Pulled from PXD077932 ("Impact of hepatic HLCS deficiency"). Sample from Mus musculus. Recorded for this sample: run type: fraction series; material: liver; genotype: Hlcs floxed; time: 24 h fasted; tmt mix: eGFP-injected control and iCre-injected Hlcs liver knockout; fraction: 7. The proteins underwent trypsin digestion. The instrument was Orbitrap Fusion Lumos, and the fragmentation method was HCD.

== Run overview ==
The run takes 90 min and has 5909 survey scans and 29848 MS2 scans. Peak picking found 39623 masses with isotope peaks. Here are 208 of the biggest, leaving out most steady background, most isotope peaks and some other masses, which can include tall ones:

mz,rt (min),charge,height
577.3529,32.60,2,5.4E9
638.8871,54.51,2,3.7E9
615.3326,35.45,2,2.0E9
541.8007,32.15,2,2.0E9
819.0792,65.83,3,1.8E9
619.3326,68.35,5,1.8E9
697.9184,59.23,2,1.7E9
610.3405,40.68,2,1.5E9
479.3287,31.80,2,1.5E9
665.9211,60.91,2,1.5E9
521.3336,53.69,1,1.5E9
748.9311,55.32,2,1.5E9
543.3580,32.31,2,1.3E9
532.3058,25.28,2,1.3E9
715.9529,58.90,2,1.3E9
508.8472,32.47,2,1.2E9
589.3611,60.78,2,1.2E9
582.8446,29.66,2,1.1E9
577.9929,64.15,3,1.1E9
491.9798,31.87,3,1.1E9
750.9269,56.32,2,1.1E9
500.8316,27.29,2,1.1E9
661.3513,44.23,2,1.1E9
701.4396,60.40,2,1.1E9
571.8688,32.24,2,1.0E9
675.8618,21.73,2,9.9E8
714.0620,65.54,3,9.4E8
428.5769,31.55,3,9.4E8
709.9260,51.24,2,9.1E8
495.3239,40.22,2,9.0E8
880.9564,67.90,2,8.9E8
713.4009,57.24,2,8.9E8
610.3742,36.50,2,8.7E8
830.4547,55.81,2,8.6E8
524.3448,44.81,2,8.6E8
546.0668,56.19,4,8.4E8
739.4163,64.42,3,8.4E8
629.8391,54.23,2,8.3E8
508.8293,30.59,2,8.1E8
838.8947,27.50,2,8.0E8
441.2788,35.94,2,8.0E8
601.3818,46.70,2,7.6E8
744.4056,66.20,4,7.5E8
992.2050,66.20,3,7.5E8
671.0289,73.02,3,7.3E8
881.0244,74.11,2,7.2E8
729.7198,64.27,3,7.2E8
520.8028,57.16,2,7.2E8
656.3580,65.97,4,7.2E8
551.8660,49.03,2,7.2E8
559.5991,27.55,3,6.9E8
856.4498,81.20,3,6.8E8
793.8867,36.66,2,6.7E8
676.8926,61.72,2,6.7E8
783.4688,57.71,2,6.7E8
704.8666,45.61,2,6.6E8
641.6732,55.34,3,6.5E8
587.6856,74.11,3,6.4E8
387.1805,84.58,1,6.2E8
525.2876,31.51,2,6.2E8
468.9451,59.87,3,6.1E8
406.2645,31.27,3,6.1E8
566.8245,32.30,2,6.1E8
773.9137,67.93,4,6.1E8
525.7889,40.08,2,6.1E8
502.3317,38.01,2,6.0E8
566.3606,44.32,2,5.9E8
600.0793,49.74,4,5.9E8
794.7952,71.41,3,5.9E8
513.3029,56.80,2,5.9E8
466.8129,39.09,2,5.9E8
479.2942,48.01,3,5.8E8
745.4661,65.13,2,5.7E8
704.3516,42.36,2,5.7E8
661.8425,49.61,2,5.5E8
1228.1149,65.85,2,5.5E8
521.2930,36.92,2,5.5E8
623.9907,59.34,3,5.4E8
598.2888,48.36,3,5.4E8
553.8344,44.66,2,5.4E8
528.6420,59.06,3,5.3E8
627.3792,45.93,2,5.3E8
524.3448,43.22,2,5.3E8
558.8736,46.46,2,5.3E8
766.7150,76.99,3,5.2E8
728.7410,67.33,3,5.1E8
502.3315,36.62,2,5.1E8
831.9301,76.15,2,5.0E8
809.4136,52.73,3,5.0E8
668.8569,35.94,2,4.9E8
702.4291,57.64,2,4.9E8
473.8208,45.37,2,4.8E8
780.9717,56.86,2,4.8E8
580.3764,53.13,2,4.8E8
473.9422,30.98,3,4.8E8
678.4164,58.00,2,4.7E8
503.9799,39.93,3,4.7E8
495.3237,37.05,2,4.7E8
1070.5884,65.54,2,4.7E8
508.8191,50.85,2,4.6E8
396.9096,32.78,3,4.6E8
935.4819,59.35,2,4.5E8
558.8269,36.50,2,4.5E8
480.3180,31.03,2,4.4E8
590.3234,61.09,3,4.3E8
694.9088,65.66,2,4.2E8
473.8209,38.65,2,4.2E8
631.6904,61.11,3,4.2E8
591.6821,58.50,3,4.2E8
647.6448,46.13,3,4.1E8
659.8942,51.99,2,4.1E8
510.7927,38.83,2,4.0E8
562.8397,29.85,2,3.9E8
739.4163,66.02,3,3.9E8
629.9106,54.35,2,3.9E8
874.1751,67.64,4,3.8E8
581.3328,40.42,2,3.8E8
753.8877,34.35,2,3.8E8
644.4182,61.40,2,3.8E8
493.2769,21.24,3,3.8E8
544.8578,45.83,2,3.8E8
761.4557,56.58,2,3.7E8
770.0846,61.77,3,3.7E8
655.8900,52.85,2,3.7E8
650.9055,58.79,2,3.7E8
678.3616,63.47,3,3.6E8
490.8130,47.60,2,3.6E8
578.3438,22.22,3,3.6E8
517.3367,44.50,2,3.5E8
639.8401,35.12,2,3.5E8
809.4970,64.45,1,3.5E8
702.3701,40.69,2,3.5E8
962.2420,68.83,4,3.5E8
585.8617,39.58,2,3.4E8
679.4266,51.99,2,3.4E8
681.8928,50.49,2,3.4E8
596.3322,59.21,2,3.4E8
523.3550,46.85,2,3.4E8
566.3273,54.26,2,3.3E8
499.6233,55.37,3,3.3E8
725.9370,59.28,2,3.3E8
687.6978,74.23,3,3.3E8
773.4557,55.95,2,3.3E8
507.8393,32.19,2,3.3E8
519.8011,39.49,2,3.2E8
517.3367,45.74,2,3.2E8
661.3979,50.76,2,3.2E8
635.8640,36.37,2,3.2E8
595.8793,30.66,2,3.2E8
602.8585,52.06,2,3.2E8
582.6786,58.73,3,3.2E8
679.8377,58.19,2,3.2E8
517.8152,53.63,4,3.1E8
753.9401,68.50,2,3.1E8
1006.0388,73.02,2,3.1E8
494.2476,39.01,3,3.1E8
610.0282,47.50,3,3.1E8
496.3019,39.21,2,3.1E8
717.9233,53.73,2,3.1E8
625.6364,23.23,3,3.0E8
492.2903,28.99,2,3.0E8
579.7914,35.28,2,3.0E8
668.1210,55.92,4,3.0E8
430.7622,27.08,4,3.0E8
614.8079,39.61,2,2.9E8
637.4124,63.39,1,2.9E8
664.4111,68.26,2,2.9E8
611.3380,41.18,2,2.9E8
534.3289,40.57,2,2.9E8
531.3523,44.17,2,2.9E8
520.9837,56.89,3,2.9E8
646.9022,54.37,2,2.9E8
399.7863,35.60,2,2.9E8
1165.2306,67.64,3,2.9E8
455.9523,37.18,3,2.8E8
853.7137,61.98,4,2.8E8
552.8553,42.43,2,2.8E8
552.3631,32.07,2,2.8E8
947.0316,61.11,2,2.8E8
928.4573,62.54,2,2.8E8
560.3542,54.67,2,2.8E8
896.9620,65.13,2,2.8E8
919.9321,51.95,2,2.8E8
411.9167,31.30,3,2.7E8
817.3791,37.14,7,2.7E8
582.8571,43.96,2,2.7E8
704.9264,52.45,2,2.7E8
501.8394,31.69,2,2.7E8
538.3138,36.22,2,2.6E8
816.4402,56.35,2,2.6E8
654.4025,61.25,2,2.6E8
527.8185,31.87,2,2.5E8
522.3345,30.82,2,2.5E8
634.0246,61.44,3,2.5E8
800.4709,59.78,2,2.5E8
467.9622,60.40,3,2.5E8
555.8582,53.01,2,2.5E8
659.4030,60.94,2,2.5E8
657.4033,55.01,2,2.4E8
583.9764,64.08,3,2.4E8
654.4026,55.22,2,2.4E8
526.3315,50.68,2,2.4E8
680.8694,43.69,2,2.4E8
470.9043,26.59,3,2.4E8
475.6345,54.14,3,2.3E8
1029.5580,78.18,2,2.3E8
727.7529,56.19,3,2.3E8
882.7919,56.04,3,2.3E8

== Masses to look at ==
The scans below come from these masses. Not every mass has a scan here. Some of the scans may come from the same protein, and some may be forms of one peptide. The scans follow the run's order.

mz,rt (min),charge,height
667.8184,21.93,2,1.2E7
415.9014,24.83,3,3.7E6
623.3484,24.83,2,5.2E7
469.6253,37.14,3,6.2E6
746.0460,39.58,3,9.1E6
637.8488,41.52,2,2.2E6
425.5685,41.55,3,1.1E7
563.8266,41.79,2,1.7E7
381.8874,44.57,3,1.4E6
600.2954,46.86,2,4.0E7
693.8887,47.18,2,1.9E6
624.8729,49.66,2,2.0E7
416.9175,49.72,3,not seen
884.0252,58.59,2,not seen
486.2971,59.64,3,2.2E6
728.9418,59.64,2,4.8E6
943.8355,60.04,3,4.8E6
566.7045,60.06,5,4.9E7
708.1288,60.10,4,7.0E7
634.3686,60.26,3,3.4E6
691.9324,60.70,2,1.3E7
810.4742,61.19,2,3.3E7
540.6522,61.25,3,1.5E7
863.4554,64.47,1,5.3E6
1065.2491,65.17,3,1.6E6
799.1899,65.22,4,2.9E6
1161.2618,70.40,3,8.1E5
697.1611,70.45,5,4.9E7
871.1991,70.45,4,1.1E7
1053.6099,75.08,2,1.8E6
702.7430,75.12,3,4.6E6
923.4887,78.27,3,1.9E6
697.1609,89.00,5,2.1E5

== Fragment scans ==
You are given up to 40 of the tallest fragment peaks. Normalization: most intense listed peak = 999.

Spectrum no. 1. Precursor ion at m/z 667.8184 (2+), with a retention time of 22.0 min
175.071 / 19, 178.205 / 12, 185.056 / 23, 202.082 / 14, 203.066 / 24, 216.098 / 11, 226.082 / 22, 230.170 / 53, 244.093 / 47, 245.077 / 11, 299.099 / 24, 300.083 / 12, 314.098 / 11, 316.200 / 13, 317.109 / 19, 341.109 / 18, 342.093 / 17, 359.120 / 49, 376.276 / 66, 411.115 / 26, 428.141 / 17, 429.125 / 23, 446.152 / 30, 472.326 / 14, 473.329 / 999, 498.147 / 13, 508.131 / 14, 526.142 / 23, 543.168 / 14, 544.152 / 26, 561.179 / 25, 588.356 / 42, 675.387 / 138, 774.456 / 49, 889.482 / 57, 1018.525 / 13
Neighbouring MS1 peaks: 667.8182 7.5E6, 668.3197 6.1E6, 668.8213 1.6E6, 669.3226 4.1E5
Candidates:
#1 DSNEDVSDPK[TMT6plex]	99%
Protein: von Willebrand factor A domain-containing protein 8 (Vwa8, Q8CC88)
Peak assignments:
m/z 473.329: y_2
m/z 675.387: y_4
m/z 376.276: y_1
m/z 889.482: y_6
m/z 230.170: cleaved tag
m/z 774.456: y_5
m/z 359.120: int. NED
m/z 244.093: int. NE
m/z 588.356: y_3
m/z 446.152: b_4
m/z 544.152: b_5-NH3
m/z 561.179: b_5
m/z 203.066: b_2
m/z 299.099: b_3-H2O
m/z 185.056: b_2-H2O
m/z 429.125: b_4-NH3
m/z 226.082: int. NE-H2O
m/z 317.109: b_3
m/z 175.071: a_2
m/z 341.109: int. NED-H2O
m/z 428.141: b_4-H2O
m/z 202.082: int. SN
m/z 543.168: b_5-H2O
m/z 1018.525: y_7
m/z 300.083: b_3-NH3
m/z 245.077: int. ED
m/z 216.098: int. NE-CO

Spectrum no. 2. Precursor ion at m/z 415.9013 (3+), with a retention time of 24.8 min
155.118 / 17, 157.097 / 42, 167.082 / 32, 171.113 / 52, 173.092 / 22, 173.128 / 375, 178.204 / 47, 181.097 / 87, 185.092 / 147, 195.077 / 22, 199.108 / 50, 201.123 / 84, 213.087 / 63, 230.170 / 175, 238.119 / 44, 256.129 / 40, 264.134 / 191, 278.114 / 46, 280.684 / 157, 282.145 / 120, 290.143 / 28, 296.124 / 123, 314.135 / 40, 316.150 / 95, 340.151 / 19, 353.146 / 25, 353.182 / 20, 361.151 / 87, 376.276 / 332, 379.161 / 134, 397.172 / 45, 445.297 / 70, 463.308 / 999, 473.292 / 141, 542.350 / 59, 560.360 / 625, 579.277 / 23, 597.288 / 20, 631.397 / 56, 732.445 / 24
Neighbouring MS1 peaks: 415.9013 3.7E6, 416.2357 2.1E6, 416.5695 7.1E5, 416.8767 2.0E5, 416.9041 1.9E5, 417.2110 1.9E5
Candidates:
#1 TVDPTTAPSK[TMT6plex]	99%
Protein: Lysophosphatidic acid phosphatase type 6 (Acp6, Q8BP40)
Peak assignments:
m/z 463.308: y_2
m/z 560.360: y_3
m/z 173.128: a_2
m/z 376.276: y_1
m/z 230.170: cleaved tag
m/z 280.684: y_3++
m/z 185.092: int. PS
m/z 296.124: int. DPT-H2O
m/z 316.150: b_3
m/z 181.097: int. PT-H2O
m/z 201.123: b_2
m/z 445.297: y_2-H2O
m/z 213.087: int. DP
m/z 542.350: y_3-H2O
m/z 631.397: y_4
m/z 171.113: int. PT-CO
m/z 199.108: int. PT
m/z 238.119: int. APS-H2O
m/z 157.097: int. PS-CO
m/z 314.135: int. DPT
m/z 256.129: int. APS
m/z 167.082: int. PS-H2O
m/z 732.445: y_5
m/z 173.092: int. TA
m/z 597.288: b_6-H2O

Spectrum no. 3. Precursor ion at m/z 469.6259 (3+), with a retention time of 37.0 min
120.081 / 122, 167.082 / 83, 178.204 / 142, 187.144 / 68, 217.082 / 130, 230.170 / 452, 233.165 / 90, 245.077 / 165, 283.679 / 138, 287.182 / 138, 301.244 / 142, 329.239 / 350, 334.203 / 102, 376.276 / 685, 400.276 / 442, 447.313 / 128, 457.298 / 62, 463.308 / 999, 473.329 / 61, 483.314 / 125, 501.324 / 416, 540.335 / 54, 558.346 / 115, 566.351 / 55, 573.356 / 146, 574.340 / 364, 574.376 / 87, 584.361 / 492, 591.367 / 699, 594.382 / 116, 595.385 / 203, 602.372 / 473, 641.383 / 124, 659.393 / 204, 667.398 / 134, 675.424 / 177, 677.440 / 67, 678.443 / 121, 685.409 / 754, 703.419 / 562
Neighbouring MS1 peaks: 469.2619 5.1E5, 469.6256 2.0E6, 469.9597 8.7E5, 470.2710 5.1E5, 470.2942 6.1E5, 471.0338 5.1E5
Candidates:
#1 [TMT6plex]-VATTTIQSK[TMT6plex]	99%
Protein: Inter-alpha-trypsin inhibitor heavy chain H2 (Itih2, Q61703)
Peak assignments:
m/z 463.308: y_2
m/z 685.409: b_5-H2O
m/z 591.367: y_3
m/z 376.276: y_1
m/z 703.419: b_5
m/z 584.361: b_4-H2O
m/z 602.372: b_4
m/z 230.170: cleaved tag
m/z 400.276: b_2
m/z 501.324: b_3
m/z 574.340: y_3-NH3
m/z 329.239: b_1
m/z 675.424: a_5
m/z 573.356: y_3-H2O
m/z 301.244: a_1
m/z 287.182: y_3-H2O++
m/z 483.314: b_3-H2O
m/z 574.376: a_4
m/z 473.329: a_3

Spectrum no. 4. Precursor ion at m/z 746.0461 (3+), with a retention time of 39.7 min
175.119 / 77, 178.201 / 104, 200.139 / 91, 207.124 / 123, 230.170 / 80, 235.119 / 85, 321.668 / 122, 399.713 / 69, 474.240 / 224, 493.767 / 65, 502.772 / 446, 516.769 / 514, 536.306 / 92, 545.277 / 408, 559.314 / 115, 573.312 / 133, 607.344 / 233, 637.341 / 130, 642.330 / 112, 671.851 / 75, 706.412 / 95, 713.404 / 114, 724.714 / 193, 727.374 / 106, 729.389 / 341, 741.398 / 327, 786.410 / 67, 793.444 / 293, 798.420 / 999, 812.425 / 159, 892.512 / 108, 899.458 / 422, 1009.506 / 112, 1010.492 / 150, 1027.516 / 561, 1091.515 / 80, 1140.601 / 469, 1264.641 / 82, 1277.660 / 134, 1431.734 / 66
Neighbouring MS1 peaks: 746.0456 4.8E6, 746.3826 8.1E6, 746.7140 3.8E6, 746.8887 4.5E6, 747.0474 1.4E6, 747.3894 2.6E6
Candidates:
#1 [TMT6plex]-EDAPVGPHLQSM[Oxidation]PSEQIR	99%
Protein: Eukaryotic translation initiation factor 3 subunit A (Eif3a, P23116)
Peak assignments:
m/z 798.420: b_6
m/z 1027.516: y_9-CH4SO
m/z 516.769: b_8++
m/z 1140.601: y_10-CH4SO
m/z 899.458: y_8-CH4SO
m/z 545.277: b_3
m/z 729.389: y_6
m/z 741.398: b_5
m/z 474.240: b_2
m/z 724.714: precursor-CH4SO+++
m/z 812.425: y_7-CH4SO
m/z 1277.660: y_11-CH4SO
m/z 573.312: b_9++
m/z 637.341: b_10++
m/z 207.124: int. PH-CO
m/z 713.404: a_5
m/z 642.330: b_4
m/z 235.119: int. PH
m/z 230.170: cleaved tag
m/z 1091.515: y_9
m/z 175.119: y_1
m/z 671.851: b_11-H2O++
m/z 1431.734: y_13-CH4SO

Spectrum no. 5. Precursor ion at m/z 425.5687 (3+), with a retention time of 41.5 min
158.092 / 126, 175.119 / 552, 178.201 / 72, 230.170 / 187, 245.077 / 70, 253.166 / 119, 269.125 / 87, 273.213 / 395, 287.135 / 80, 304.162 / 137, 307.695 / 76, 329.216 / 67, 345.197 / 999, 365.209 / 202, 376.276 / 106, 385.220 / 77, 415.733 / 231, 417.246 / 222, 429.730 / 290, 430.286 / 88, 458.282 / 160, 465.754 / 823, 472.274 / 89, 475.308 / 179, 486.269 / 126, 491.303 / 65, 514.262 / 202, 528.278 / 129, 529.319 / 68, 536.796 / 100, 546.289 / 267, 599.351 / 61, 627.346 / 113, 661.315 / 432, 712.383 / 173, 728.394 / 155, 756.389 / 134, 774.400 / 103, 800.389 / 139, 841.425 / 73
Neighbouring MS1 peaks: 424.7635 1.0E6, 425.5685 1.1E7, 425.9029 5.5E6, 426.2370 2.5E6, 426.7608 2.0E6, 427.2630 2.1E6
Candidates:
#1 [TMT6plex]-DLRDELER	99%
Protein: GTPase IMAP family member 4 (Gimap4, Q99JY3)
Peak assignments:
m/z 345.197: b_1
m/z 465.754: y_7++
m/z 175.119: y_1
m/z 661.315: y_5
m/z 429.730: b_5++
m/z 546.289: y_4
m/z 417.246: y_3
m/z 365.209: b_4++
m/z 514.262: int. LRDE
m/z 230.170: cleaved tag
m/z 712.383: b_4-NH3
m/z 458.282: b_2
m/z 800.389: y_6-NH3
m/z 304.162: y_2
m/z 528.278: y_4-H2O
m/z 486.269: b_6++
m/z 158.092: y_1-NH3
m/z 430.286: a_2
m/z 287.135: y_2-NH3
m/z 385.220: int. LRD
m/z 307.695: b_3++
m/z 841.425: b_5-NH3
m/z 245.077: int. DE

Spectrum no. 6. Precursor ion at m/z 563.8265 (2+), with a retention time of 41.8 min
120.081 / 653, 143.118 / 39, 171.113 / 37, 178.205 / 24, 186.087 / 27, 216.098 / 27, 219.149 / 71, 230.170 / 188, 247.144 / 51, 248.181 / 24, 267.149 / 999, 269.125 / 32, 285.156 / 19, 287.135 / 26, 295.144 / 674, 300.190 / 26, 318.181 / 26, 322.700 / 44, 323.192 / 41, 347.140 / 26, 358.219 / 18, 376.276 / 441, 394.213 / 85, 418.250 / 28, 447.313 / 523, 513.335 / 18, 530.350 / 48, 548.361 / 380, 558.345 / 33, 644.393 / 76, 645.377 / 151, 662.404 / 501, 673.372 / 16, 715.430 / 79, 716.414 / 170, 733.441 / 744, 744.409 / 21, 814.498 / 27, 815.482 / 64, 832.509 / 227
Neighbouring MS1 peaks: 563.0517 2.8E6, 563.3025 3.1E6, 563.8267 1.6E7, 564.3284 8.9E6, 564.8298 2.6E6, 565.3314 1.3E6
Candidates:
#1 FFVANTAK[TMT6plex]	99%
Protein: Succinate--CoA ligase [GDP-forming] subunit beta, mitochondrial (Suclg2, Q9Z2I8)
Peak assignments:
m/z 267.149: a_2
m/z 733.441: y_5
m/z 295.144: b_2
m/z 120.081: immonium F
m/z 447.313: y_2
m/z 662.404: y_4
m/z 376.276: y_1
m/z 548.361: y_3
m/z 832.509: y_6
m/z 230.170: cleaved tag
m/z 716.414: y_5-NH3
m/z 645.377: y_4-NH3
m/z 394.213: b_3
m/z 715.430: y_5-H2O
m/z 644.393: y_4-H2O
m/z 219.149: int. FV-CO
m/z 815.482: y_6-NH3
m/z 247.144: int. FV
m/z 530.350: y_3-H2O
m/z 322.700: y_4-H2O++
m/z 323.192: y_4-NH3++
m/z 143.118: int. VA-CO
m/z 171.113: int. VA
m/z 269.125: int. ANT-H2O
m/z 216.098: int. NT
m/z 814.498: y_6-H2O
m/z 186.087: int. AN
m/z 287.135: int. ANT
m/z 318.181: int. FVA
m/z 285.156: int. VAN
m/z 358.219: y_5-H2O++

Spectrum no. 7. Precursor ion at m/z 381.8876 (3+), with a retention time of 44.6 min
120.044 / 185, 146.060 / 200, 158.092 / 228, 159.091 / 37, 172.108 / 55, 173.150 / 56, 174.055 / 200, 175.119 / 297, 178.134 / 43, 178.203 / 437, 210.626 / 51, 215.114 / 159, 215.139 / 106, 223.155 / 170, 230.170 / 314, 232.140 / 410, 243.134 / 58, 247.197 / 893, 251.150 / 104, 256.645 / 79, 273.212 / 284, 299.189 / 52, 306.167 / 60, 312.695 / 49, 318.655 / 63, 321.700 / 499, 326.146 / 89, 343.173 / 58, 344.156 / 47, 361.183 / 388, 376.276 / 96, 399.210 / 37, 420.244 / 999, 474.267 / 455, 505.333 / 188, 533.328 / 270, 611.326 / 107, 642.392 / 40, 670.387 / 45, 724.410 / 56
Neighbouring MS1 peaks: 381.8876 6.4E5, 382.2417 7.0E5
Candidates: unassigned

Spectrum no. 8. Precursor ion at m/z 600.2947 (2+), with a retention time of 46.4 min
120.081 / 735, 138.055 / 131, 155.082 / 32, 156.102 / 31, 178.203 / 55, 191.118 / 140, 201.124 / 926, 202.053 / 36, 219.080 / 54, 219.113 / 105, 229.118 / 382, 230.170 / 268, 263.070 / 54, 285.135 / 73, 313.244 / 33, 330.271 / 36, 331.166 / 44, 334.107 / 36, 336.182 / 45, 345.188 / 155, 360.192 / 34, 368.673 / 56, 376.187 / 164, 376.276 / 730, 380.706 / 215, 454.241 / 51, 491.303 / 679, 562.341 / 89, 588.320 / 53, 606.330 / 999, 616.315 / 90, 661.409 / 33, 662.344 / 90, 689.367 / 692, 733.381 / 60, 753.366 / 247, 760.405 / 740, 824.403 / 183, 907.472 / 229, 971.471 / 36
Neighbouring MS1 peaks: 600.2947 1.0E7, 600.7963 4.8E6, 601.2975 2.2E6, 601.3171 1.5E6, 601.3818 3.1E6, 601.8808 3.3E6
Candidates:
#1 DIFAM[Oxidation]DDK[TMT6plex]	99%
Protein: Succinate--CoA ligase [GDP-forming] subunit beta, mitochondrial (Suclg2, Q9Z2I8)
Peak assignments:
m/z 606.330: y_3
m/z 201.124: a_2
m/z 760.405: y_5-CH4SO
m/z 120.081: immonium F
m/z 376.276: y_1
m/z 689.367: y_4-CH4SO
m/z 491.303: y_2
m/z 229.118: b_2
m/z 230.170: cleaved tag
m/z 753.366: y_4
m/z 907.472: y_6-CH4SO
m/z 824.403: y_5
m/z 376.187: b_3
m/z 191.118: int. FA-CO
m/z 219.113: int. FA
m/z 368.673: y_4-NH3++
m/z 219.080: int. AM[Oxidation]
m/z 263.070: int. M[Oxidation]D
m/z 588.320: y_3-H2O
m/z 334.107: int. AM[Oxidation]D
m/z 971.471: y_6

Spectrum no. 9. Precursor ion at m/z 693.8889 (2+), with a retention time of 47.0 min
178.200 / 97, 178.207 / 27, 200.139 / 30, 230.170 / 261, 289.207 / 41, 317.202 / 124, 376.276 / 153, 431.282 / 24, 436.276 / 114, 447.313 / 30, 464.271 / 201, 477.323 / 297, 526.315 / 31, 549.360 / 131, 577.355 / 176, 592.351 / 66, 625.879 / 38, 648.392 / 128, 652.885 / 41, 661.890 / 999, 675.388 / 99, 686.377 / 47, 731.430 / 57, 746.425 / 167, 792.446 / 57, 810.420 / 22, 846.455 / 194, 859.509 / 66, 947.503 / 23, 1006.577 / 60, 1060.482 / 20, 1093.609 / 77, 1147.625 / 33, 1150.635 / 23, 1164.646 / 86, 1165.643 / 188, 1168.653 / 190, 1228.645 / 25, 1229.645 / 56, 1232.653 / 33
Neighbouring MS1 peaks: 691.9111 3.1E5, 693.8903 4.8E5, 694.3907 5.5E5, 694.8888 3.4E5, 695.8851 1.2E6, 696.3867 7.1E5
Candidates:
#1 [TMT6plex]-SFIAM[Oxidation]DTK[TMT6plex]	99%
Protein: von Willebrand factor A domain-containing protein 8 (Vwa8, Q8CC88)
Peak assignments:
m/z 661.890: precursor-CH4SO++
m/z 477.323: y_2
m/z 230.170: cleaved tag
m/z 464.271: b_2
m/z 846.455: b_6-CH4SO
m/z 577.355: b_3
m/z 746.425: y_5-CH4SO
m/z 376.276: y_1
m/z 549.360: a_3
m/z 648.392: b_4
m/z 317.202: b_1
m/z 436.276: a_2
m/z 675.388: y_4-CH4SO
m/z 592.351: y_3
m/z 859.509: y_6-CH4SO
m/z 1006.577: y_7-CH4SO
m/z 731.430: b_5-CH4SO
m/z 289.207: a_1
m/z 947.503: b_7-CH4SO
m/z 810.420: y_5

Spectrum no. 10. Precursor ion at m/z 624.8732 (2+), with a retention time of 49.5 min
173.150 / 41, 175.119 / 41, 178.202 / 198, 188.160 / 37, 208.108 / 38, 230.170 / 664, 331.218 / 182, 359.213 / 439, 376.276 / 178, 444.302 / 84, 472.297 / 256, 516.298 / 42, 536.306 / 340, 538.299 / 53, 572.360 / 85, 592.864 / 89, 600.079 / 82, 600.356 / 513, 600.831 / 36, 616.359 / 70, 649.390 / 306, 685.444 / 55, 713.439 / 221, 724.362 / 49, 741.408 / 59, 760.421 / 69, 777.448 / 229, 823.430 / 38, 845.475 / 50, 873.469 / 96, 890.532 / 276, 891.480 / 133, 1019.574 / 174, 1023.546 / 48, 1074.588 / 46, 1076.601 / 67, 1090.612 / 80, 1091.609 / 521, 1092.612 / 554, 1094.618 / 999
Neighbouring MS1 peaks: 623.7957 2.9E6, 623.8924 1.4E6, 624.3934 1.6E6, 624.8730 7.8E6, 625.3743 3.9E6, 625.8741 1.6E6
Candidates:
#1 [TMT6plex]-EAVAIC[Carbamidomethyl]K[TMT6plex]	75%
Protein: Protein kinase C gamma type (Prkcg, P63318) (or a close relative), if the peptide is right
Peak assignments:
m/z 230.170: cleaved tag
m/z 600.356: b_4
m/z 359.213: b_1
m/z 536.306: y_2
m/z 649.390: y_3
m/z 890.532: y_6
m/z 713.439: b_5
m/z 331.218: a_1
m/z 376.276: y_1
m/z 873.469: b_6
m/z 572.360: a_4
m/z 616.359: precursor-NH3++
m/z 685.444: a_5
m/z 845.475: a_6

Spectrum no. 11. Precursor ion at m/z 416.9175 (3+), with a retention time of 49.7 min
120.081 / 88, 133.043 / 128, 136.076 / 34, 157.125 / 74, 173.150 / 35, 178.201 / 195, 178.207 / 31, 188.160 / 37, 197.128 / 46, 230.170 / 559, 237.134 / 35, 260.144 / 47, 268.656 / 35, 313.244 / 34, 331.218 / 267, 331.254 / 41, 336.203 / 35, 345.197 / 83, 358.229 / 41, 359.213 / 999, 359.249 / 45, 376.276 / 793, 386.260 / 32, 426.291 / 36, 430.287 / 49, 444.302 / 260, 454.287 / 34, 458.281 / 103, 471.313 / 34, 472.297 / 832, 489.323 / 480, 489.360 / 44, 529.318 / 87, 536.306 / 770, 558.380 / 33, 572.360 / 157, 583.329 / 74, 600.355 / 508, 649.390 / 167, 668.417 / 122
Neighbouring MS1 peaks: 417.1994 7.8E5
Candidates:
#1 [TMT6plex]-DLAAC[Carbamidomethyl]IK[TMT6plex]	80%
#2 [TMT6plex]-EAVAIC[Carbamidomethyl]K[TMT6plex]	10%
Peak assignments for the leading candidate:
m/z 376.276: y_1
m/z 230.170: cleaved tag
m/z 600.355: b_4
m/z 649.390: y_3
m/z 572.360: a_4
m/z 133.043: immonium C(cam)
m/z 458.281: b_2
m/z 529.318: b_3
m/z 345.197: b_1
m/z 430.287: a_2
m/z 359.249: y_1-NH3
m/z 489.360: y_2

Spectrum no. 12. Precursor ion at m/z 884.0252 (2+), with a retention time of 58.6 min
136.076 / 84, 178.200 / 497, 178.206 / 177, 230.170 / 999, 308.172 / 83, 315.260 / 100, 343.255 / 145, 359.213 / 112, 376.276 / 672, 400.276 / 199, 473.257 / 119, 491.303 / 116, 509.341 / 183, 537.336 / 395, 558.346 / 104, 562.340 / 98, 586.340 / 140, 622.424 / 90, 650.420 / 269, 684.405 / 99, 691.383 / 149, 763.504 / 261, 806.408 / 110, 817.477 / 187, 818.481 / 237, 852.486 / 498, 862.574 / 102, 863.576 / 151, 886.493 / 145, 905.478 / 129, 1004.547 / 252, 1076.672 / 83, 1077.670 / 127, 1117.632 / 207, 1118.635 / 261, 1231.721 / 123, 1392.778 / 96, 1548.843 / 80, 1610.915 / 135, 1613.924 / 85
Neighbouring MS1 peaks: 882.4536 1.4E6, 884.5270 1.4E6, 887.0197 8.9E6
Candidates:
#1 [TMT6plex]-LGHILVVDEADK[TMT6plex]	99%
Protein: von Willebrand factor A domain-containing protein 8 (Vwa8, Q8CC88)
Peak assignments:
m/z 230.170: cleaved tag
m/z 376.276: y_1
m/z 537.336: b_3
m/z 650.420: b_4
m/z 763.504: b_5
m/z 1118.635: y_8 isotope
m/z 1004.547: y_7
m/z 1117.632: y_8
m/z 400.276: b_2
m/z 509.341: a_3
m/z 691.383: y_4
m/z 343.255: b_1
m/z 905.478: y_6
m/z 491.303: y_2
m/z 806.408: y_5
m/z 862.574: b_6
m/z 315.260: a_1
m/z 562.340: y_3
m/z 622.424: a_4
m/z 1076.672: b_8
m/z 308.172: int. GHI

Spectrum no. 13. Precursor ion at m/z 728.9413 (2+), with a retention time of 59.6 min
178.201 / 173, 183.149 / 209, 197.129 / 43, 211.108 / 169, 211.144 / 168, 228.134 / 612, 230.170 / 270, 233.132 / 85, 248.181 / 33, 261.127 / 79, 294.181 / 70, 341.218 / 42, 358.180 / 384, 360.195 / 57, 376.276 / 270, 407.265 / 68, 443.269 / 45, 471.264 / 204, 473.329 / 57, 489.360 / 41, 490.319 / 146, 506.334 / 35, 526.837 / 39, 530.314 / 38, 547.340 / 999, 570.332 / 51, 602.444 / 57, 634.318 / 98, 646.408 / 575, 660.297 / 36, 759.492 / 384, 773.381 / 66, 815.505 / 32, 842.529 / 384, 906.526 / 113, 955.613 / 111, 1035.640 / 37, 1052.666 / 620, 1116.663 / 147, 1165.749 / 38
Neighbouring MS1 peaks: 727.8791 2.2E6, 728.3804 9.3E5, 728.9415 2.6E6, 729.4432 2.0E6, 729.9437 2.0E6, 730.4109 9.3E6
Candidates:
#1 VQIPIM[Oxidation]LVGNK[TMT6plex]	99%
Protein: GTP-binding protein Rheb (Rheb, Q921J2)
Peak assignments:
m/z 547.340: y_3
m/z 1052.666: y_8-CH4SO
m/z 228.134: b_2
m/z 646.408: y_4
m/z 759.492: y_5
m/z 358.180: int. PIM[Oxidation]
m/z 842.529: y_6-CH4SO
m/z 376.276: y_1
m/z 230.170: cleaved tag
m/z 183.149: int. IP-CO
m/z 471.264: int. IPIM[Oxidation]
m/z 211.108: b_2-NH3
m/z 211.144: int. IP
m/z 1116.663: y_8
m/z 490.319: y_2
m/z 906.526: y_6
m/z 955.613: y_7-CH4SO
m/z 233.132: int. IM[Oxidation]-CO
m/z 261.127: int. IM[Oxidation]
m/z 360.195: int. M[Oxidation]LV
m/z 570.332: int. PIM[Oxidation]LV
m/z 341.218: b_3
m/z 530.314: y_3-NH3
m/z 1165.749: y_9-CH4SO

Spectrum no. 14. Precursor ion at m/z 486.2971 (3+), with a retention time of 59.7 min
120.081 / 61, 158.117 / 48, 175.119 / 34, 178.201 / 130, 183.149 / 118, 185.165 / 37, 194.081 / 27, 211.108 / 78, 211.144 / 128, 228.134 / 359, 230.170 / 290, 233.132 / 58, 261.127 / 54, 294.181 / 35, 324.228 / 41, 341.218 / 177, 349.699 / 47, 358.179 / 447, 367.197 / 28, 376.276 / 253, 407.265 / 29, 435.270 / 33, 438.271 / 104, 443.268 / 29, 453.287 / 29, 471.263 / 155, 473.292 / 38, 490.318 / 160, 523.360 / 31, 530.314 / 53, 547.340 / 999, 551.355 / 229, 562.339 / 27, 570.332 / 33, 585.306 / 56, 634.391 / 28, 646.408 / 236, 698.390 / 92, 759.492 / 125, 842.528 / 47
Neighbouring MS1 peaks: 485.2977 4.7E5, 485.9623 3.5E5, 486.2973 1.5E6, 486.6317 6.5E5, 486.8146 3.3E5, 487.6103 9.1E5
Same neutral mass as scan 13, in a different charge state and at about the same time. Shared peaks include scan 13's b_2, b_3, y_1, y_2, y_3, y_4 and y_5.
Candidates:
#1 VQIPIM[Oxidation]LVGNK[TMT6plex]	99%
Protein: GTP-binding protein Rheb (Rheb, Q921J2)
Peak assignments:
m/z 547.340: y_3
m/z 358.179: int. PIM[Oxidation]
m/z 228.134: b_2
m/z 230.170: cleaved tag
m/z 376.276: y_1
m/z 646.408: y_4
m/z 551.355: b_5
m/z 341.218: b_3
m/z 490.318: y_2
m/z 471.263: int. IPIM[Oxidation]
m/z 211.144: int. IP
m/z 759.492: y_5
m/z 183.149: int. IP-CO
m/z 438.271: b_4
m/z 698.390: b_6
m/z 211.108: b_2-NH3
m/z 233.132: int. IM[Oxidation]-CO
m/z 261.127: int. IM[Oxidation]
m/z 530.314: y_3-NH3
m/z 842.528: y_6-CH4SO
m/z 324.228: int. IPI
m/z 473.292: y_2-NH3
m/z 570.332: int. PIM[Oxidation]LV
m/z 523.360: a_5
m/z 634.391: b_6-CH4SO

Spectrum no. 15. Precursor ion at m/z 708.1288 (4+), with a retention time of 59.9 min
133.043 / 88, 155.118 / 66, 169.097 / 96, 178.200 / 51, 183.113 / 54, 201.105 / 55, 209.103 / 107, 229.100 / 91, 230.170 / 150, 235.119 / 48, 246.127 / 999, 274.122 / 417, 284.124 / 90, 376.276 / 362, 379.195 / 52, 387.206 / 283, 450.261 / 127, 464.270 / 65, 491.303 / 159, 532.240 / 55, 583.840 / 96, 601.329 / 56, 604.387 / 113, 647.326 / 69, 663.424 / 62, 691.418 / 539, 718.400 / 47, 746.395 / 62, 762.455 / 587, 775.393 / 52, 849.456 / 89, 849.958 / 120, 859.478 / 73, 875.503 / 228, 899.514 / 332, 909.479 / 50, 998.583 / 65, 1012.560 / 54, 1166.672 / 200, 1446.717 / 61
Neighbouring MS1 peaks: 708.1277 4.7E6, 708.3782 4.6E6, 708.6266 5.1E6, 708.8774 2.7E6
Candidates:
#1 [TMT6plex]-YAHSSPWPAFTETIHPDSVTK[TMT6plex]	85%
Protein: Methionine-R-sulfoxide reductase B1 (Msrb1, Q9JLC3)
Peak assignments:
m/z 376.276: y_1
m/z 875.503: y_6
m/z 230.170: cleaved tag
m/z 464.270: b_2
m/z 663.424: y_4
m/z 601.329: b_3
m/z 1012.560: y_7
m/z 379.195: b_5-H2O++
m/z 775.393: b_5

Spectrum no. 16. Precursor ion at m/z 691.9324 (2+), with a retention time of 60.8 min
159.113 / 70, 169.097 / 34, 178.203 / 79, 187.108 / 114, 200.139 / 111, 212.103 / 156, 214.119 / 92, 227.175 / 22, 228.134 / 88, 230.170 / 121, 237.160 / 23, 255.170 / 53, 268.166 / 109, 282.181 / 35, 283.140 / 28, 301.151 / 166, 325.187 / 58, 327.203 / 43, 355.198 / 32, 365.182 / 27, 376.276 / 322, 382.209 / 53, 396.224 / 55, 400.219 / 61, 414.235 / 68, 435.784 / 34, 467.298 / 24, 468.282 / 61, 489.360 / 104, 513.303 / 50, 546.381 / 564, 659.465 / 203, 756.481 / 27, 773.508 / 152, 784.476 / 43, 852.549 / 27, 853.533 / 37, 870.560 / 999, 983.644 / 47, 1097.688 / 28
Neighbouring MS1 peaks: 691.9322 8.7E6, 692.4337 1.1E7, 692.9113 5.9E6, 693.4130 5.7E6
Candidates:
#1 VSVNLPNIGIK[TMT6plex]	99%
Protein: Mevalonate kinase (Mvk, Q9R008)
Peak assignments:
m/z 870.560: y_6
m/z 546.381: y_3
m/z 376.276: y_1
m/z 659.465: y_4
m/z 301.151: int. SVN
m/z 212.103: int. PN
m/z 773.508: y_5
m/z 230.170: cleaved tag
m/z 187.108: b_2
m/z 200.139: int. NL-CO
m/z 268.166: b_3-H2O
m/z 489.360: y_2
m/z 214.119: int. VN
m/z 228.134: int. NL
m/z 159.113: a_2
m/z 414.235: int. SVNL
m/z 400.219: b_4
m/z 325.187: int. NLP
m/z 382.209: b_4-H2O
m/z 513.303: b_5
m/z 983.644: y_7
m/z 327.203: int. VNL
m/z 853.533: y_6-NH3
m/z 169.097: b_2-H2O
m/z 435.784: y_6++
m/z 283.140: int. SVN-H2O
m/z 1097.688: y_8
m/z 756.481: y_5-NH3

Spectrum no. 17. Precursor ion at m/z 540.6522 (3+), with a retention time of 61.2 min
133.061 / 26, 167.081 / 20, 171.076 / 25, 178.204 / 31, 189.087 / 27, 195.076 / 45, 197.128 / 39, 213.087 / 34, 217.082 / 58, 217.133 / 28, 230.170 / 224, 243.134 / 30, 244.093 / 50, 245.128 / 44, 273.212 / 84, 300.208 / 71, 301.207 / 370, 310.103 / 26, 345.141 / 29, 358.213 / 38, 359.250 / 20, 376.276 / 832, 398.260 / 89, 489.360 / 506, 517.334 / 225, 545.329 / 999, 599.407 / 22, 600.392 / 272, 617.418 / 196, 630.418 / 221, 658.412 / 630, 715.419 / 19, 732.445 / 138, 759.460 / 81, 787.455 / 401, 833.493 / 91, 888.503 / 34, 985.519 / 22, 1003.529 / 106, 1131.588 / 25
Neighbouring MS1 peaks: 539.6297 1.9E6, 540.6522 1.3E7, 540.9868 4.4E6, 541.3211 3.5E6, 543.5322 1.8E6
Candidates:
#1 [TMT6plex]-APFLETDQLK[TMT6plex]	99%
Protein: CD166 antigen (Alcam, Q61490)
Peak assignments:
m/z 545.329: b_3
m/z 376.276: y_1
m/z 658.412: b_4
m/z 489.360: y_2
m/z 787.455: b_5
m/z 301.207: b_1
m/z 600.392: y_3-NH3
m/z 517.334: a_3
m/z 230.170: cleaved tag
m/z 630.418: a_4
m/z 617.418: y_3
m/z 732.445: y_4
m/z 1003.529: b_7
m/z 833.493: y_5
m/z 398.260: b_2
m/z 273.212: a_1
m/z 759.460: a_5
m/z 217.082: int. TD
m/z 244.093: int. DQ
m/z 245.128: int. PF
m/z 358.213: y_4-NH3++
m/z 888.503: b_6
m/z 243.134: int. LE
m/z 345.141: int. TDQ
m/z 217.133: int. PF-CO
m/z 189.087: int. TD-CO
m/z 1131.588: b_8
m/z 985.519: b_7-H2O
m/z 599.407: y_3-H2O
m/z 359.250: y_1-NH3
m/z 715.419: y_4-NH3

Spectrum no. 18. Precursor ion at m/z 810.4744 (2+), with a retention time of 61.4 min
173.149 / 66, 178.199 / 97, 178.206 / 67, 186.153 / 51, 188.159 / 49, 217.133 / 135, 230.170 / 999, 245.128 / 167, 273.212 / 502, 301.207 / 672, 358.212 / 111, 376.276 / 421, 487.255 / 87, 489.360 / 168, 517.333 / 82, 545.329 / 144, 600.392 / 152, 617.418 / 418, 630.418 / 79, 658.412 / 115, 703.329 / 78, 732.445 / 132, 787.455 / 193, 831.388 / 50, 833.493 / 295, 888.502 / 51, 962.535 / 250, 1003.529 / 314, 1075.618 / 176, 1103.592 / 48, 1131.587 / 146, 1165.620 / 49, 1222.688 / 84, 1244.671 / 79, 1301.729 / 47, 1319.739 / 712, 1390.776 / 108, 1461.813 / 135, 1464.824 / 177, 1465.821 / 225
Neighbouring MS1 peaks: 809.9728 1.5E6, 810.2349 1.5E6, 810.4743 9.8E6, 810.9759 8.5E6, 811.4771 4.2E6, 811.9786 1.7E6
Same neutral mass as scan 17, at another charge and at about the same time. Recurring here: scan 17's b_6, b_7, b_8, y_1, y_2, y_3, y_4 and y_5.
Candidates:
#1 [TMT6plex]-APFLETDQLK[TMT6plex]	99%
Protein: CD166 antigen (Alcam, Q61490)
Peak assignments:
m/z 230.170: cleaved tag
m/z 1319.739: y_9
m/z 301.207: b_1
m/z 273.212: a_1
m/z 376.276: y_1
m/z 617.418: y_3
m/z 1003.529: b_7
m/z 833.493: y_5
m/z 962.535: y_6
m/z 787.455: b_5
m/z 1075.618: y_7
m/z 489.360: y_2
m/z 245.128: int. PF
m/z 600.392: y_3-NH3
m/z 1131.587: b_8
m/z 545.329: b_3
m/z 217.133: int. PF-CO
m/z 732.445: y_4
m/z 658.412: b_4
m/z 358.212: int. PFL
m/z 487.255: int. PFLE
m/z 1222.688: y_8
m/z 517.333: a_3
m/z 630.418: a_4
m/z 1244.671: b_9
m/z 703.329: int. PFLETD
m/z 888.502: b_6
m/z 1103.592: a_8
m/z 1301.729: y_9-H2O

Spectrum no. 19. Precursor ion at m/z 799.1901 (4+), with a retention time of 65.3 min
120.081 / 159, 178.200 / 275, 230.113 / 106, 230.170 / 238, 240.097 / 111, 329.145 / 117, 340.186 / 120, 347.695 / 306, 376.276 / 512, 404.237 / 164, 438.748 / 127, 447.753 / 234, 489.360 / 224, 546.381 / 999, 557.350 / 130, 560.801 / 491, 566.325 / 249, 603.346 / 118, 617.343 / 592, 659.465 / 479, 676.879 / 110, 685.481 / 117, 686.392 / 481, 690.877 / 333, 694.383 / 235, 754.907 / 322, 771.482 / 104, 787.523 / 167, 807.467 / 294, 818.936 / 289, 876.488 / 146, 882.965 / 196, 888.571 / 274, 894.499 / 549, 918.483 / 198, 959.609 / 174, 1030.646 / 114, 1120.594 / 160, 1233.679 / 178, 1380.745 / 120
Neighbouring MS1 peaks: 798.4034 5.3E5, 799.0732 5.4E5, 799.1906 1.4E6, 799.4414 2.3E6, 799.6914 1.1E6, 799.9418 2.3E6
Candidates:
#1 [TMT6plex]-AAGHQLSPELFQQQAQEAAATQLGLK[TMT6plex]	99%
Protein: Protoporphyrinogen oxidase (Ppox, P51175)
Peak assignments:
m/z 546.381: y_3
m/z 617.343: b_10++
m/z 894.499: b_7
m/z 376.276: y_1
m/z 560.801: b_9++
m/z 659.465: y_4
m/z 690.877: b_11++
m/z 754.907: b_12++
m/z 347.695: b_5++
m/z 807.467: b_6
m/z 818.936: b_13++
m/z 888.571: y_6
m/z 566.325: b_4
m/z 230.170: cleaved tag
m/z 694.383: b_5
m/z 447.753: b_7++
m/z 489.360: y_2
m/z 918.483: b_15++
m/z 882.965: b_14++
m/z 1233.679: b_10
m/z 959.609: y_7
m/z 787.523: y_5
m/z 404.237: b_6++
m/z 1120.594: b_9
m/z 120.081: immonium F
m/z 876.488: b_7-H2O
m/z 438.748: b_7-H2O++
m/z 1380.745: b_11
m/z 340.186: int. PEL
m/z 329.145: int. AQE
m/z 1030.646: y_8
m/z 230.113: int. TQ

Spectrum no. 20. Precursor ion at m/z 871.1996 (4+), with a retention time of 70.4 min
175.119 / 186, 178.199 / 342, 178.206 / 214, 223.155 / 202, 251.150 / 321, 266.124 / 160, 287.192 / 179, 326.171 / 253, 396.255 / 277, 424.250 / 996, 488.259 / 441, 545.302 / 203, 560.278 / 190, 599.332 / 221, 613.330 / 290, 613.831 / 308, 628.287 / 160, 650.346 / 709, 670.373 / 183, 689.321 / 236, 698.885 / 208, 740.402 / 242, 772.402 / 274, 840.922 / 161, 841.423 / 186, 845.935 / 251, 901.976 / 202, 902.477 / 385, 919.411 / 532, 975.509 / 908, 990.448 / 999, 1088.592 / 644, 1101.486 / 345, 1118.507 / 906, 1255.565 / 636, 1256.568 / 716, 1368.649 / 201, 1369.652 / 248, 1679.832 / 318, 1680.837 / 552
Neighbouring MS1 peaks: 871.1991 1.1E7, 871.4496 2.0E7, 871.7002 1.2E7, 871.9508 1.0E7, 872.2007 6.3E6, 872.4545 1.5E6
Candidates:
#1 [TMT6plex]-GHPEPLDLHLGM[Oxidation]FLPTLLHQATEEQQER	99%
Protein: Acyl-coenzyme A oxidase (Q8C168)
Peak assignments:
m/z 990.448: y_8
m/z 424.250: b_2
m/z 975.509: b_7
m/z 1118.507: y_9
m/z 1256.568: y_10 isotope
m/z 650.346: b_4
m/z 1088.592: b_8
m/z 1255.565: y_10
m/z 1680.837: y_14 isotope
m/z 919.411: y_7
m/z 488.259: b_7++
m/z 902.477: b_14++ isotope
m/z 1101.486: y_9-NH3
m/z 251.150: int. LH
m/z 1679.832: y_14
m/z 613.831: b_9++ isotope
m/z 613.330: b_9++
m/z 396.255: a_2
m/z 326.171: int. PLD
m/z 1369.652: y_11 isotope
m/z 689.321: y_5
m/z 223.155: int. LH-CO
m/z 901.976: b_14++
m/z 1368.649: y_11
m/z 560.278: y_4
m/z 175.119: y_1
m/z 287.192: b_1
m/z 266.124: int. HQ
m/z 628.287: y_10++

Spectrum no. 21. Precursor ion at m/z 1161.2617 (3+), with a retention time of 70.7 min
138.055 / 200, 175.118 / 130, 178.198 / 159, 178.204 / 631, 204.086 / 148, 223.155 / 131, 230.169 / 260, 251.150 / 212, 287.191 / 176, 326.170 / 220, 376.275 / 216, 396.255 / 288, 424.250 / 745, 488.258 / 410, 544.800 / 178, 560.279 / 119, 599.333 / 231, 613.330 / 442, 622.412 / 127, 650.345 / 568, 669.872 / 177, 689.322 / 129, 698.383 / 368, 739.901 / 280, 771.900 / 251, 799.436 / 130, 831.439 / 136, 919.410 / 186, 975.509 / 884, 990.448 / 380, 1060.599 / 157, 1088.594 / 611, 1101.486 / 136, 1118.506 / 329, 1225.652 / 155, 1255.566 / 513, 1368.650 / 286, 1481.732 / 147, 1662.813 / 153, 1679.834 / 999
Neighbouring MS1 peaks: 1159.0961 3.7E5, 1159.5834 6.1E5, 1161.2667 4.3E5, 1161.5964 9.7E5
Same neutral mass as scan 20, in a different charge state and at about the same time. Shared peaks include scan 20's y_4, y_5, y_7, y_8, y_9, y_10, y_11 and y_14.
Candidates:
#1 [TMT6plex]-GHPEPLDLHLGM[Oxidation]FLPTLLHQATEEQQER	99%
Protein: Acyl-coenzyme A oxidase (Q8C168)
Peak assignments:
m/z 1679.834: y_14
m/z 975.509: b_7
m/z 424.250: b_2
m/z 1088.594: b_8
m/z 650.345: b_4
m/z 1255.566: y_10
m/z 613.330: b_9++
m/z 488.258: b_7++
m/z 990.448: y_8
m/z 698.383: b_11++
m/z 1118.506: y_9
m/z 396.255: a_2
m/z 1368.650: y_11
m/z 230.169: cleaved tag
m/z 771.900: b_12++
m/z 326.170: int. PLD
m/z 251.150: int. LH
m/z 919.410: y_7
m/z 544.800: b_8++
m/z 669.872: b_10++
m/z 287.191: b_1
m/z 1060.599: a_8
m/z 1225.652: b_9
m/z 1662.813: y_14-NH3
m/z 1481.732: y_12
m/z 1101.486: y_9-NH3
m/z 223.155: int. LH-CO
m/z 175.118: y_1
m/z 689.322: y_5
m/z 560.279: y_4

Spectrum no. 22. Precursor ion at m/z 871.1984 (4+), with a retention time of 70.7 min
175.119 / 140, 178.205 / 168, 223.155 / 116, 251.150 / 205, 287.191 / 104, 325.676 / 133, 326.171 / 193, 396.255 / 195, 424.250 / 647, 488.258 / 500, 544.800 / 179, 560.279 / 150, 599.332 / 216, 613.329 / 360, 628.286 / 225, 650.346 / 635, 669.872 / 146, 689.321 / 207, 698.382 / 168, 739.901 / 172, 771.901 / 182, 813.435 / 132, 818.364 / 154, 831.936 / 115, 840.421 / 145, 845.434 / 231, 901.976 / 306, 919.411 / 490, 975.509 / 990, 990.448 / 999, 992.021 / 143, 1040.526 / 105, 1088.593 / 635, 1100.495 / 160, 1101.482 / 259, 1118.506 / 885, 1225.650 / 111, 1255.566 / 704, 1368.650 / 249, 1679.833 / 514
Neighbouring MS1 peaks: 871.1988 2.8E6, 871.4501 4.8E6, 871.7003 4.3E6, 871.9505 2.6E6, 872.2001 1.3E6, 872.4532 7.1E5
Same neutral mass as scan 21, in a different charge state and at about the same time. The peaks in common include scan 21's y_4, y_5, y_7, y_8, y_9, y_10, y_11 and y_14.
Candidates:
#1 [TMT6plex]-GHPEPLDLHLGM[Oxidation]FLPTLLHQATEEQQER	99%
Protein: Acyl-coenzyme A oxidase (Q8C168)
Peak assignments:
m/z 990.448: y_8
m/z 975.509: b_7
m/z 1118.506: y_9
m/z 1255.566: y_10
m/z 424.250: b_2
m/z 1088.593: b_8
m/z 650.346: b_4
m/z 1679.833: y_14
m/z 488.258: b_7++
m/z 919.411: y_7
m/z 613.329: b_9++
m/z 901.976: b_14++
m/z 1101.482: y_9-NH3
m/z 1368.650: y_11
m/z 845.434: b_13++
m/z 628.286: y_10++
m/z 689.321: y_5
m/z 251.150: int. LH
m/z 396.255: a_2
m/z 326.171: int. PLD
m/z 771.901: b_12++
m/z 544.800: b_8++
m/z 698.382: b_11++
m/z 1100.495: y_9-H2O
m/z 818.364: y_6
m/z 560.279: y_4
m/z 669.872: b_10++
m/z 840.421: y_14++
m/z 992.021: b_16-H2O++
m/z 175.119: y_1
m/z 325.676: b_4++
m/z 223.155: int. LH-CO
m/z 1225.650: b_9
m/z 287.191: b_1

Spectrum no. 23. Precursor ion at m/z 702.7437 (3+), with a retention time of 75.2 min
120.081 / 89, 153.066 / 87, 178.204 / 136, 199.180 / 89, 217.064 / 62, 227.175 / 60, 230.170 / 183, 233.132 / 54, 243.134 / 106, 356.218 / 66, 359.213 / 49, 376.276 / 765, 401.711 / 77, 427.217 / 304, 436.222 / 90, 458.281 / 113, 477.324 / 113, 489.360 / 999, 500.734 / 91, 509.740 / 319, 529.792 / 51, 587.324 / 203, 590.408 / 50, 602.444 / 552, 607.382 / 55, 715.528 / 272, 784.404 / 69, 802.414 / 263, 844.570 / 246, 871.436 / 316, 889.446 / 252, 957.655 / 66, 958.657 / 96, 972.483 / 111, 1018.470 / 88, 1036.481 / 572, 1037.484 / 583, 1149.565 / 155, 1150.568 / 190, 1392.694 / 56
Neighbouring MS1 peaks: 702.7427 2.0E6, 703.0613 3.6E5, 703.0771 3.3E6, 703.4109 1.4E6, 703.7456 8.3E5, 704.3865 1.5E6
Candidates:
#1 [TMT6plex]-EVENTSM[Oxidation]ILELIIK[TMT6plex]	99%
Protein: GTPase IMAP family member 4 (Gimap4, Q99JY3)
Peak assignments:
m/z 489.360: y_2
m/z 376.276: y_1
m/z 1037.484: b_7 isotope
m/z 1036.481: b_7
m/z 602.444: y_3
m/z 871.436: b_6-H2O
m/z 715.528: y_4
m/z 802.414: b_5
m/z 889.446: b_6
m/z 844.570: y_5
m/z 587.324: b_3
m/z 1150.568: b_8 isotope
m/z 230.170: cleaved tag
m/z 1149.565: b_8
m/z 458.281: b_2
m/z 972.483: b_7-CH4SO
m/z 243.134: int. LE
m/z 199.180: int. IL-CO
m/z 1018.470: b_7-H2O
m/z 784.404: b_5-H2O
m/z 957.655: y_6
m/z 356.218: int. ILE
m/z 227.175: int. IL
m/z 359.213: b_1

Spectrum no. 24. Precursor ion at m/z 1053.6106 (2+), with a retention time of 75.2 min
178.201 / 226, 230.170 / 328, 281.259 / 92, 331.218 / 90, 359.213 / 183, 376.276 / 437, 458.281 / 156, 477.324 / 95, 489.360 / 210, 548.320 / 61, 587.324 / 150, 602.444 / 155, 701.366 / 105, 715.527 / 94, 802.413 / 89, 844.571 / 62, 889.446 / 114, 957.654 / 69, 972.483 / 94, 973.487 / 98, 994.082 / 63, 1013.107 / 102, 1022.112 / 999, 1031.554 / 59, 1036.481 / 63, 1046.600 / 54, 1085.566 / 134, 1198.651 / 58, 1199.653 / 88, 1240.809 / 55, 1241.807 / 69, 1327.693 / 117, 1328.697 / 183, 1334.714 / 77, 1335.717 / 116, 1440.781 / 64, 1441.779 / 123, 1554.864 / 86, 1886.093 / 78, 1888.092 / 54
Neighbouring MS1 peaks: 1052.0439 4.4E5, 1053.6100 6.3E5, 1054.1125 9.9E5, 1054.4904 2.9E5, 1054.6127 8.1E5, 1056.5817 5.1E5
Same neutral mass as scan 23, at another charge and at about the same time. The peaks in common include that scan's b_6, b_7, y_1, y_2, y_3, y_4, y_5 and y_6.
Candidates:
#1 [TMT6plex]-EVENTSM[Oxidation]ILELIIK[TMT6plex]	99%
Protein: GTPase IMAP family member 4 (Gimap4, Q99JY3)
Peak assignments:
m/z 376.276: y_1
m/z 230.170: cleaved tag
m/z 489.360: y_2
m/z 1328.697: b_10-CH4SO isotope
m/z 359.213: b_1
m/z 458.281: b_2
m/z 602.444: y_3
m/z 587.324: b_3
m/z 1085.566: b_8-CH4SO
m/z 1327.693: b_10-CH4SO
m/z 889.446: b_6
m/z 701.366: b_4
m/z 973.487: b_7-CH4SO isotope
m/z 972.483: b_7-CH4SO
m/z 715.527: y_4
m/z 331.218: a_1
m/z 802.413: b_5
m/z 957.654: y_6
m/z 1241.807: y_9-CH4SO isotope
m/z 1440.781: b_11-CH4SO
m/z 1036.481: b_7
m/z 844.571: y_5
m/z 1198.651: b_9-CH4SO
m/z 1240.809: y_9-CH4SO

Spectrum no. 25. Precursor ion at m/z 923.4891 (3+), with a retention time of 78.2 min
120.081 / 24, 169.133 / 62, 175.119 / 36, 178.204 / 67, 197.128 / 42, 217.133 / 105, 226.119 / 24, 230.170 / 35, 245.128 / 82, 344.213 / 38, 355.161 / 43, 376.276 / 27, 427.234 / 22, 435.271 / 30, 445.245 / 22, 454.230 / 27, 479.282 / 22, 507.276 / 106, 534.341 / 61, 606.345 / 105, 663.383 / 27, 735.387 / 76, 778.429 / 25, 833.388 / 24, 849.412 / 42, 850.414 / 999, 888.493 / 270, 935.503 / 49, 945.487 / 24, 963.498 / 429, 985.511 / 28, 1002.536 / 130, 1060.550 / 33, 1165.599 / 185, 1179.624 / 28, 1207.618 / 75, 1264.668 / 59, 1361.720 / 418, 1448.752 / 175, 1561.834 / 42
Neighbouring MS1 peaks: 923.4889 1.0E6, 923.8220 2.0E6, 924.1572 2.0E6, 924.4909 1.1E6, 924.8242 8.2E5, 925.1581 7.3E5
Candidates:
#1 [TMT6plex]-NYVEDIPFLSPVYNPQEVFIR	99%
Protein: Lysophosphatidic acid phosphatase type 6 (Acp6, Q8BP40)
Peak assignments:
m/z 850.414: b_5
m/z 963.498: b_6
m/z 1361.720: y_11
m/z 888.493: y_7
m/z 1165.599: y_9
m/z 1448.752: y_12
m/z 1002.536: y_8
m/z 507.276: b_2
m/z 217.133: int. PF-CO
m/z 606.345: b_3
m/z 245.128: int. PF
m/z 735.387: b_4
m/z 1207.618: b_8
m/z 169.133: int. PV-CO
m/z 534.341: y_4
m/z 1264.668: y_10
m/z 935.503: a_6
m/z 355.161: int. PQE
m/z 1561.834: y_13
m/z 197.128: int. PV
m/z 344.213: b_1
m/z 175.119: y_1
m/z 230.170: cleaved tag
m/z 1060.550: b_7
m/z 435.271: y_3
m/z 1179.624: a_8
m/z 985.511: y_8-NH3
m/z 454.230: int. PQEV
m/z 663.383: y_5
m/z 120.081: immonium F
m/z 226.119: int. PQ
m/z 945.487: b_6-H2O
m/z 833.388: b_5-NH3
m/z 445.245: int. PFLS
m/z 479.282: a_2

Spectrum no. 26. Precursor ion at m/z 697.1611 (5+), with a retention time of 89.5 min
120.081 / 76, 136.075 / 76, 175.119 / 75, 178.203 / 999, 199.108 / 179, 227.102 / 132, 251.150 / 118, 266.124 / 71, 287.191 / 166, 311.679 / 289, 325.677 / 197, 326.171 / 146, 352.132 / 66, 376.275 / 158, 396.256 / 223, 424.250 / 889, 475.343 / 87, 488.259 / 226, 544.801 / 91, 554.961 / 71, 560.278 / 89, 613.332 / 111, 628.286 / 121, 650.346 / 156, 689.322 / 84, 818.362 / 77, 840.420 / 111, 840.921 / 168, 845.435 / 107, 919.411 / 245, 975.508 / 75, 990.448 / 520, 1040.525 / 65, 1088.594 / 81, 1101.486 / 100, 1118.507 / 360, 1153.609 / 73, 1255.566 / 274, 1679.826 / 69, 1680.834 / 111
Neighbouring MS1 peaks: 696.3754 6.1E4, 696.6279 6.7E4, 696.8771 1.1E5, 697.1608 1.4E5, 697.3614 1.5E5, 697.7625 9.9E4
The same neutral mass as scan 20, in a different charge state, but 19 min later. Shared peaks include that scan's y_4, y_5, y_7, y_8, y_9, y_10, y_10++ and y_14.
Candidates:
#1 [TMT6plex]-GHPEPLDLHLGM[Oxidation]FLPTLLHQATEEQQER	99%
Protein: Acyl-coenzyme A oxidase (Q8C168)
Peak assignments:
m/z 424.250: b_2
m/z 990.448: y_8
m/z 1118.507: y_9
m/z 1255.566: y_10
m/z 919.411: y_7
m/z 488.259: b_7++
m/z 396.256: a_2
m/z 325.677: b_4++
m/z 199.108: int. PT
m/z 840.921: y_14++ isotope
m/z 287.191: b_1
m/z 650.346: b_4
m/z 326.171: int. PLD
m/z 227.102: int. PE
m/z 628.286: y_10++
m/z 251.150: int. LH
m/z 840.420: y_14++
m/z 613.332: b_9++
m/z 1680.834: y_14 isotope
m/z 845.435: b_13++
m/z 1101.486: y_9-NH3
m/z 544.801: b_8++
m/z 560.278: y_4
m/z 689.322: y_5
m/z 1088.594: b_8
m/z 818.362: y_6
m/z 120.081: immonium F
m/z 175.119: y_1
m/z 975.508: b_7
m/z 266.124: int. HQ
m/z 1679.826: y_14
m/z 352.132: int. GM[Oxidation]F

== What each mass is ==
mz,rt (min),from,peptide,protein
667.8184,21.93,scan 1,DSNEDVSDPK[TMT6plex],Vwa8
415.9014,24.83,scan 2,TVDPTTAPSK[TMT6plex],Acp6
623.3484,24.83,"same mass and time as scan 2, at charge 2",TVDPTTAPSK[TMT6plex],Acp6
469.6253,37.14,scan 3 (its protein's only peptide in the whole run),[TMT6plex]-VATTTIQSK[TMT6plex],Itih2 (rests on one peptide)
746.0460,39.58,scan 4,[TMT6plex]-EDAPVGPHLQSM[Oxidation]PSEQIR,Eif3a
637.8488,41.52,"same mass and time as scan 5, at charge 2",[TMT6plex]-DLRDELER,Gimap4
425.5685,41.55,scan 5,[TMT6plex]-DLRDELER,Gimap4
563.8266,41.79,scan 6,FFVANTAK[TMT6plex],Suclg2
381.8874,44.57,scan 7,not assigned,-
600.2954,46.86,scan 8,DIFAM[Oxidation]DDK[TMT6plex],Suclg2
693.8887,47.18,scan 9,[TMT6plex]-SFIAM[Oxidation]DTK[TMT6plex],Vwa8
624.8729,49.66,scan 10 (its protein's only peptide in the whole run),[TMT6plex]-EAVAIC[Carbamidomethyl]K[TMT6plex] (uncertain),"Prkcg (or a close relative), if the peptide is right (rests on one peptide)"
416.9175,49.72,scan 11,[TMT6plex]-DLAAC[Carbamidomethyl]IK[TMT6plex] (uncertain),-
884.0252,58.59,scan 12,[TMT6plex]-LGHILVVDEADK[TMT6plex],Vwa8
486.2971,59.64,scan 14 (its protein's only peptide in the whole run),VQIPIM[Oxidation]LVGNK[TMT6plex],Rheb (rests on one peptide)
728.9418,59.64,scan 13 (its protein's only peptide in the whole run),VQIPIM[Oxidation]LVGNK[TMT6plex],Rheb (rests on one peptide)
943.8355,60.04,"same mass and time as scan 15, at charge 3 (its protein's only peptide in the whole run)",[TMT6plex]-YAHSSPWPAFTETIHPDSVTK[TMT6plex],Msrb1 (rests on one peptide)
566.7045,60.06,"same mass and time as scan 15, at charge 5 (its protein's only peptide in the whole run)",[TMT6plex]-YAHSSPWPAFTETIHPDSVTK[TMT6plex],Msrb1 (rests on one peptide)
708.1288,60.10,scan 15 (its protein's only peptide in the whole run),[TMT6plex]-YAHSSPWPAFTETIHPDSVTK[TMT6plex],Msrb1 (rests on one peptide)
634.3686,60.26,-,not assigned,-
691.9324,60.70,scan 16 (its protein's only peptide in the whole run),VSVNLPNIGIK[TMT6plex],Mvk (rests on one peptide)
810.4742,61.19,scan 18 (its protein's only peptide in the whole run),[TMT6plex]-APFLETDQLK[TMT6plex],Alcam (rests on one peptide)
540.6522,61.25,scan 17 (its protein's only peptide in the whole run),[TMT6plex]-APFLETDQLK[TMT6plex],Alcam (rests on one peptide)
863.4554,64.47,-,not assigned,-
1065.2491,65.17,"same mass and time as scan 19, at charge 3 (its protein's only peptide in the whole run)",[TMT6plex]-AAGHQLSPELFQQQAQEAAATQLGLK[TMT6plex],Ppox (rests on one peptide)
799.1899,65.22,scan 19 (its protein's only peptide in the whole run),[TMT6plex]-AAGHQLSPELFQQQAQEAAATQLGLK[TMT6plex],Ppox (rests on one peptide)
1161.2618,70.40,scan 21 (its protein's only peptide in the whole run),[TMT6plex]-GHPEPLDLHLGM[Oxidation]FLPTLLHQATEEQQER,Acyl-coenzyme A oxidase (Q8C168) (rests on one peptide)
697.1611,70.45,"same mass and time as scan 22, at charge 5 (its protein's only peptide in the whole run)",[TMT6plex]-GHPEPLDLHLGM[Oxidation]FLPTLLHQATEEQQER,Acyl-coenzyme A oxidase (Q8C168) (rests on one peptide)
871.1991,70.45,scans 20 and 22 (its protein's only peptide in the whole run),[TMT6plex]-GHPEPLDLHLGM[Oxidation]FLPTLLHQATEEQQER,Acyl-coenzyme A oxidase (Q8C168) (rests on one peptide)
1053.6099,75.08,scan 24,[TMT6plex]-EVENTSM[Oxidation]ILELIIK[TMT6plex],Gimap4
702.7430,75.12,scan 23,[TMT6plex]-EVENTSM[Oxidation]ILELIIK[TMT6plex],Gimap4
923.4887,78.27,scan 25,[TMT6plex]-NYVEDIPFLSPVYNPQEVFIR,Acp6
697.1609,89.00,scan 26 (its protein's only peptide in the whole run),[TMT6plex]-GHPEPLDLHLGM[Oxidation]FLPTLLHQATEEQQER,Acyl-coenzyme A oxidase (Q8C168) (rests on one peptide)

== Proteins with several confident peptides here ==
- Scans 1, 9 and 12: 3 peptides of von Willebrand factor A domain-containing protein 8 (Vwa8, Q8CC88). These scans cover residues 839-850, 1543-1552 and 1880-1887 of its 1905 residues.
- Scans 2 and 25: 2 peptides of Lysophosphatidic acid phosphatase type 6 (Acp6, Q8BP40). These scans cover residues 135-155 and 307-316 of its 418 residues.
- Scans 5, 23 and 24: 2 peptides of GTPase IMAP family member 4 (Gimap4, Q99JY3). These scans cover residues 265-272 and 300-313 of its 328 residues.
- Scans 6 and 8: 2 peptides of Succinate--CoA ligase [GDP-forming] subunit beta, mitochondrial (Suclg2, Q9Z2I8). These scans cover residues 60-67 and 273-280 of its 433 residues.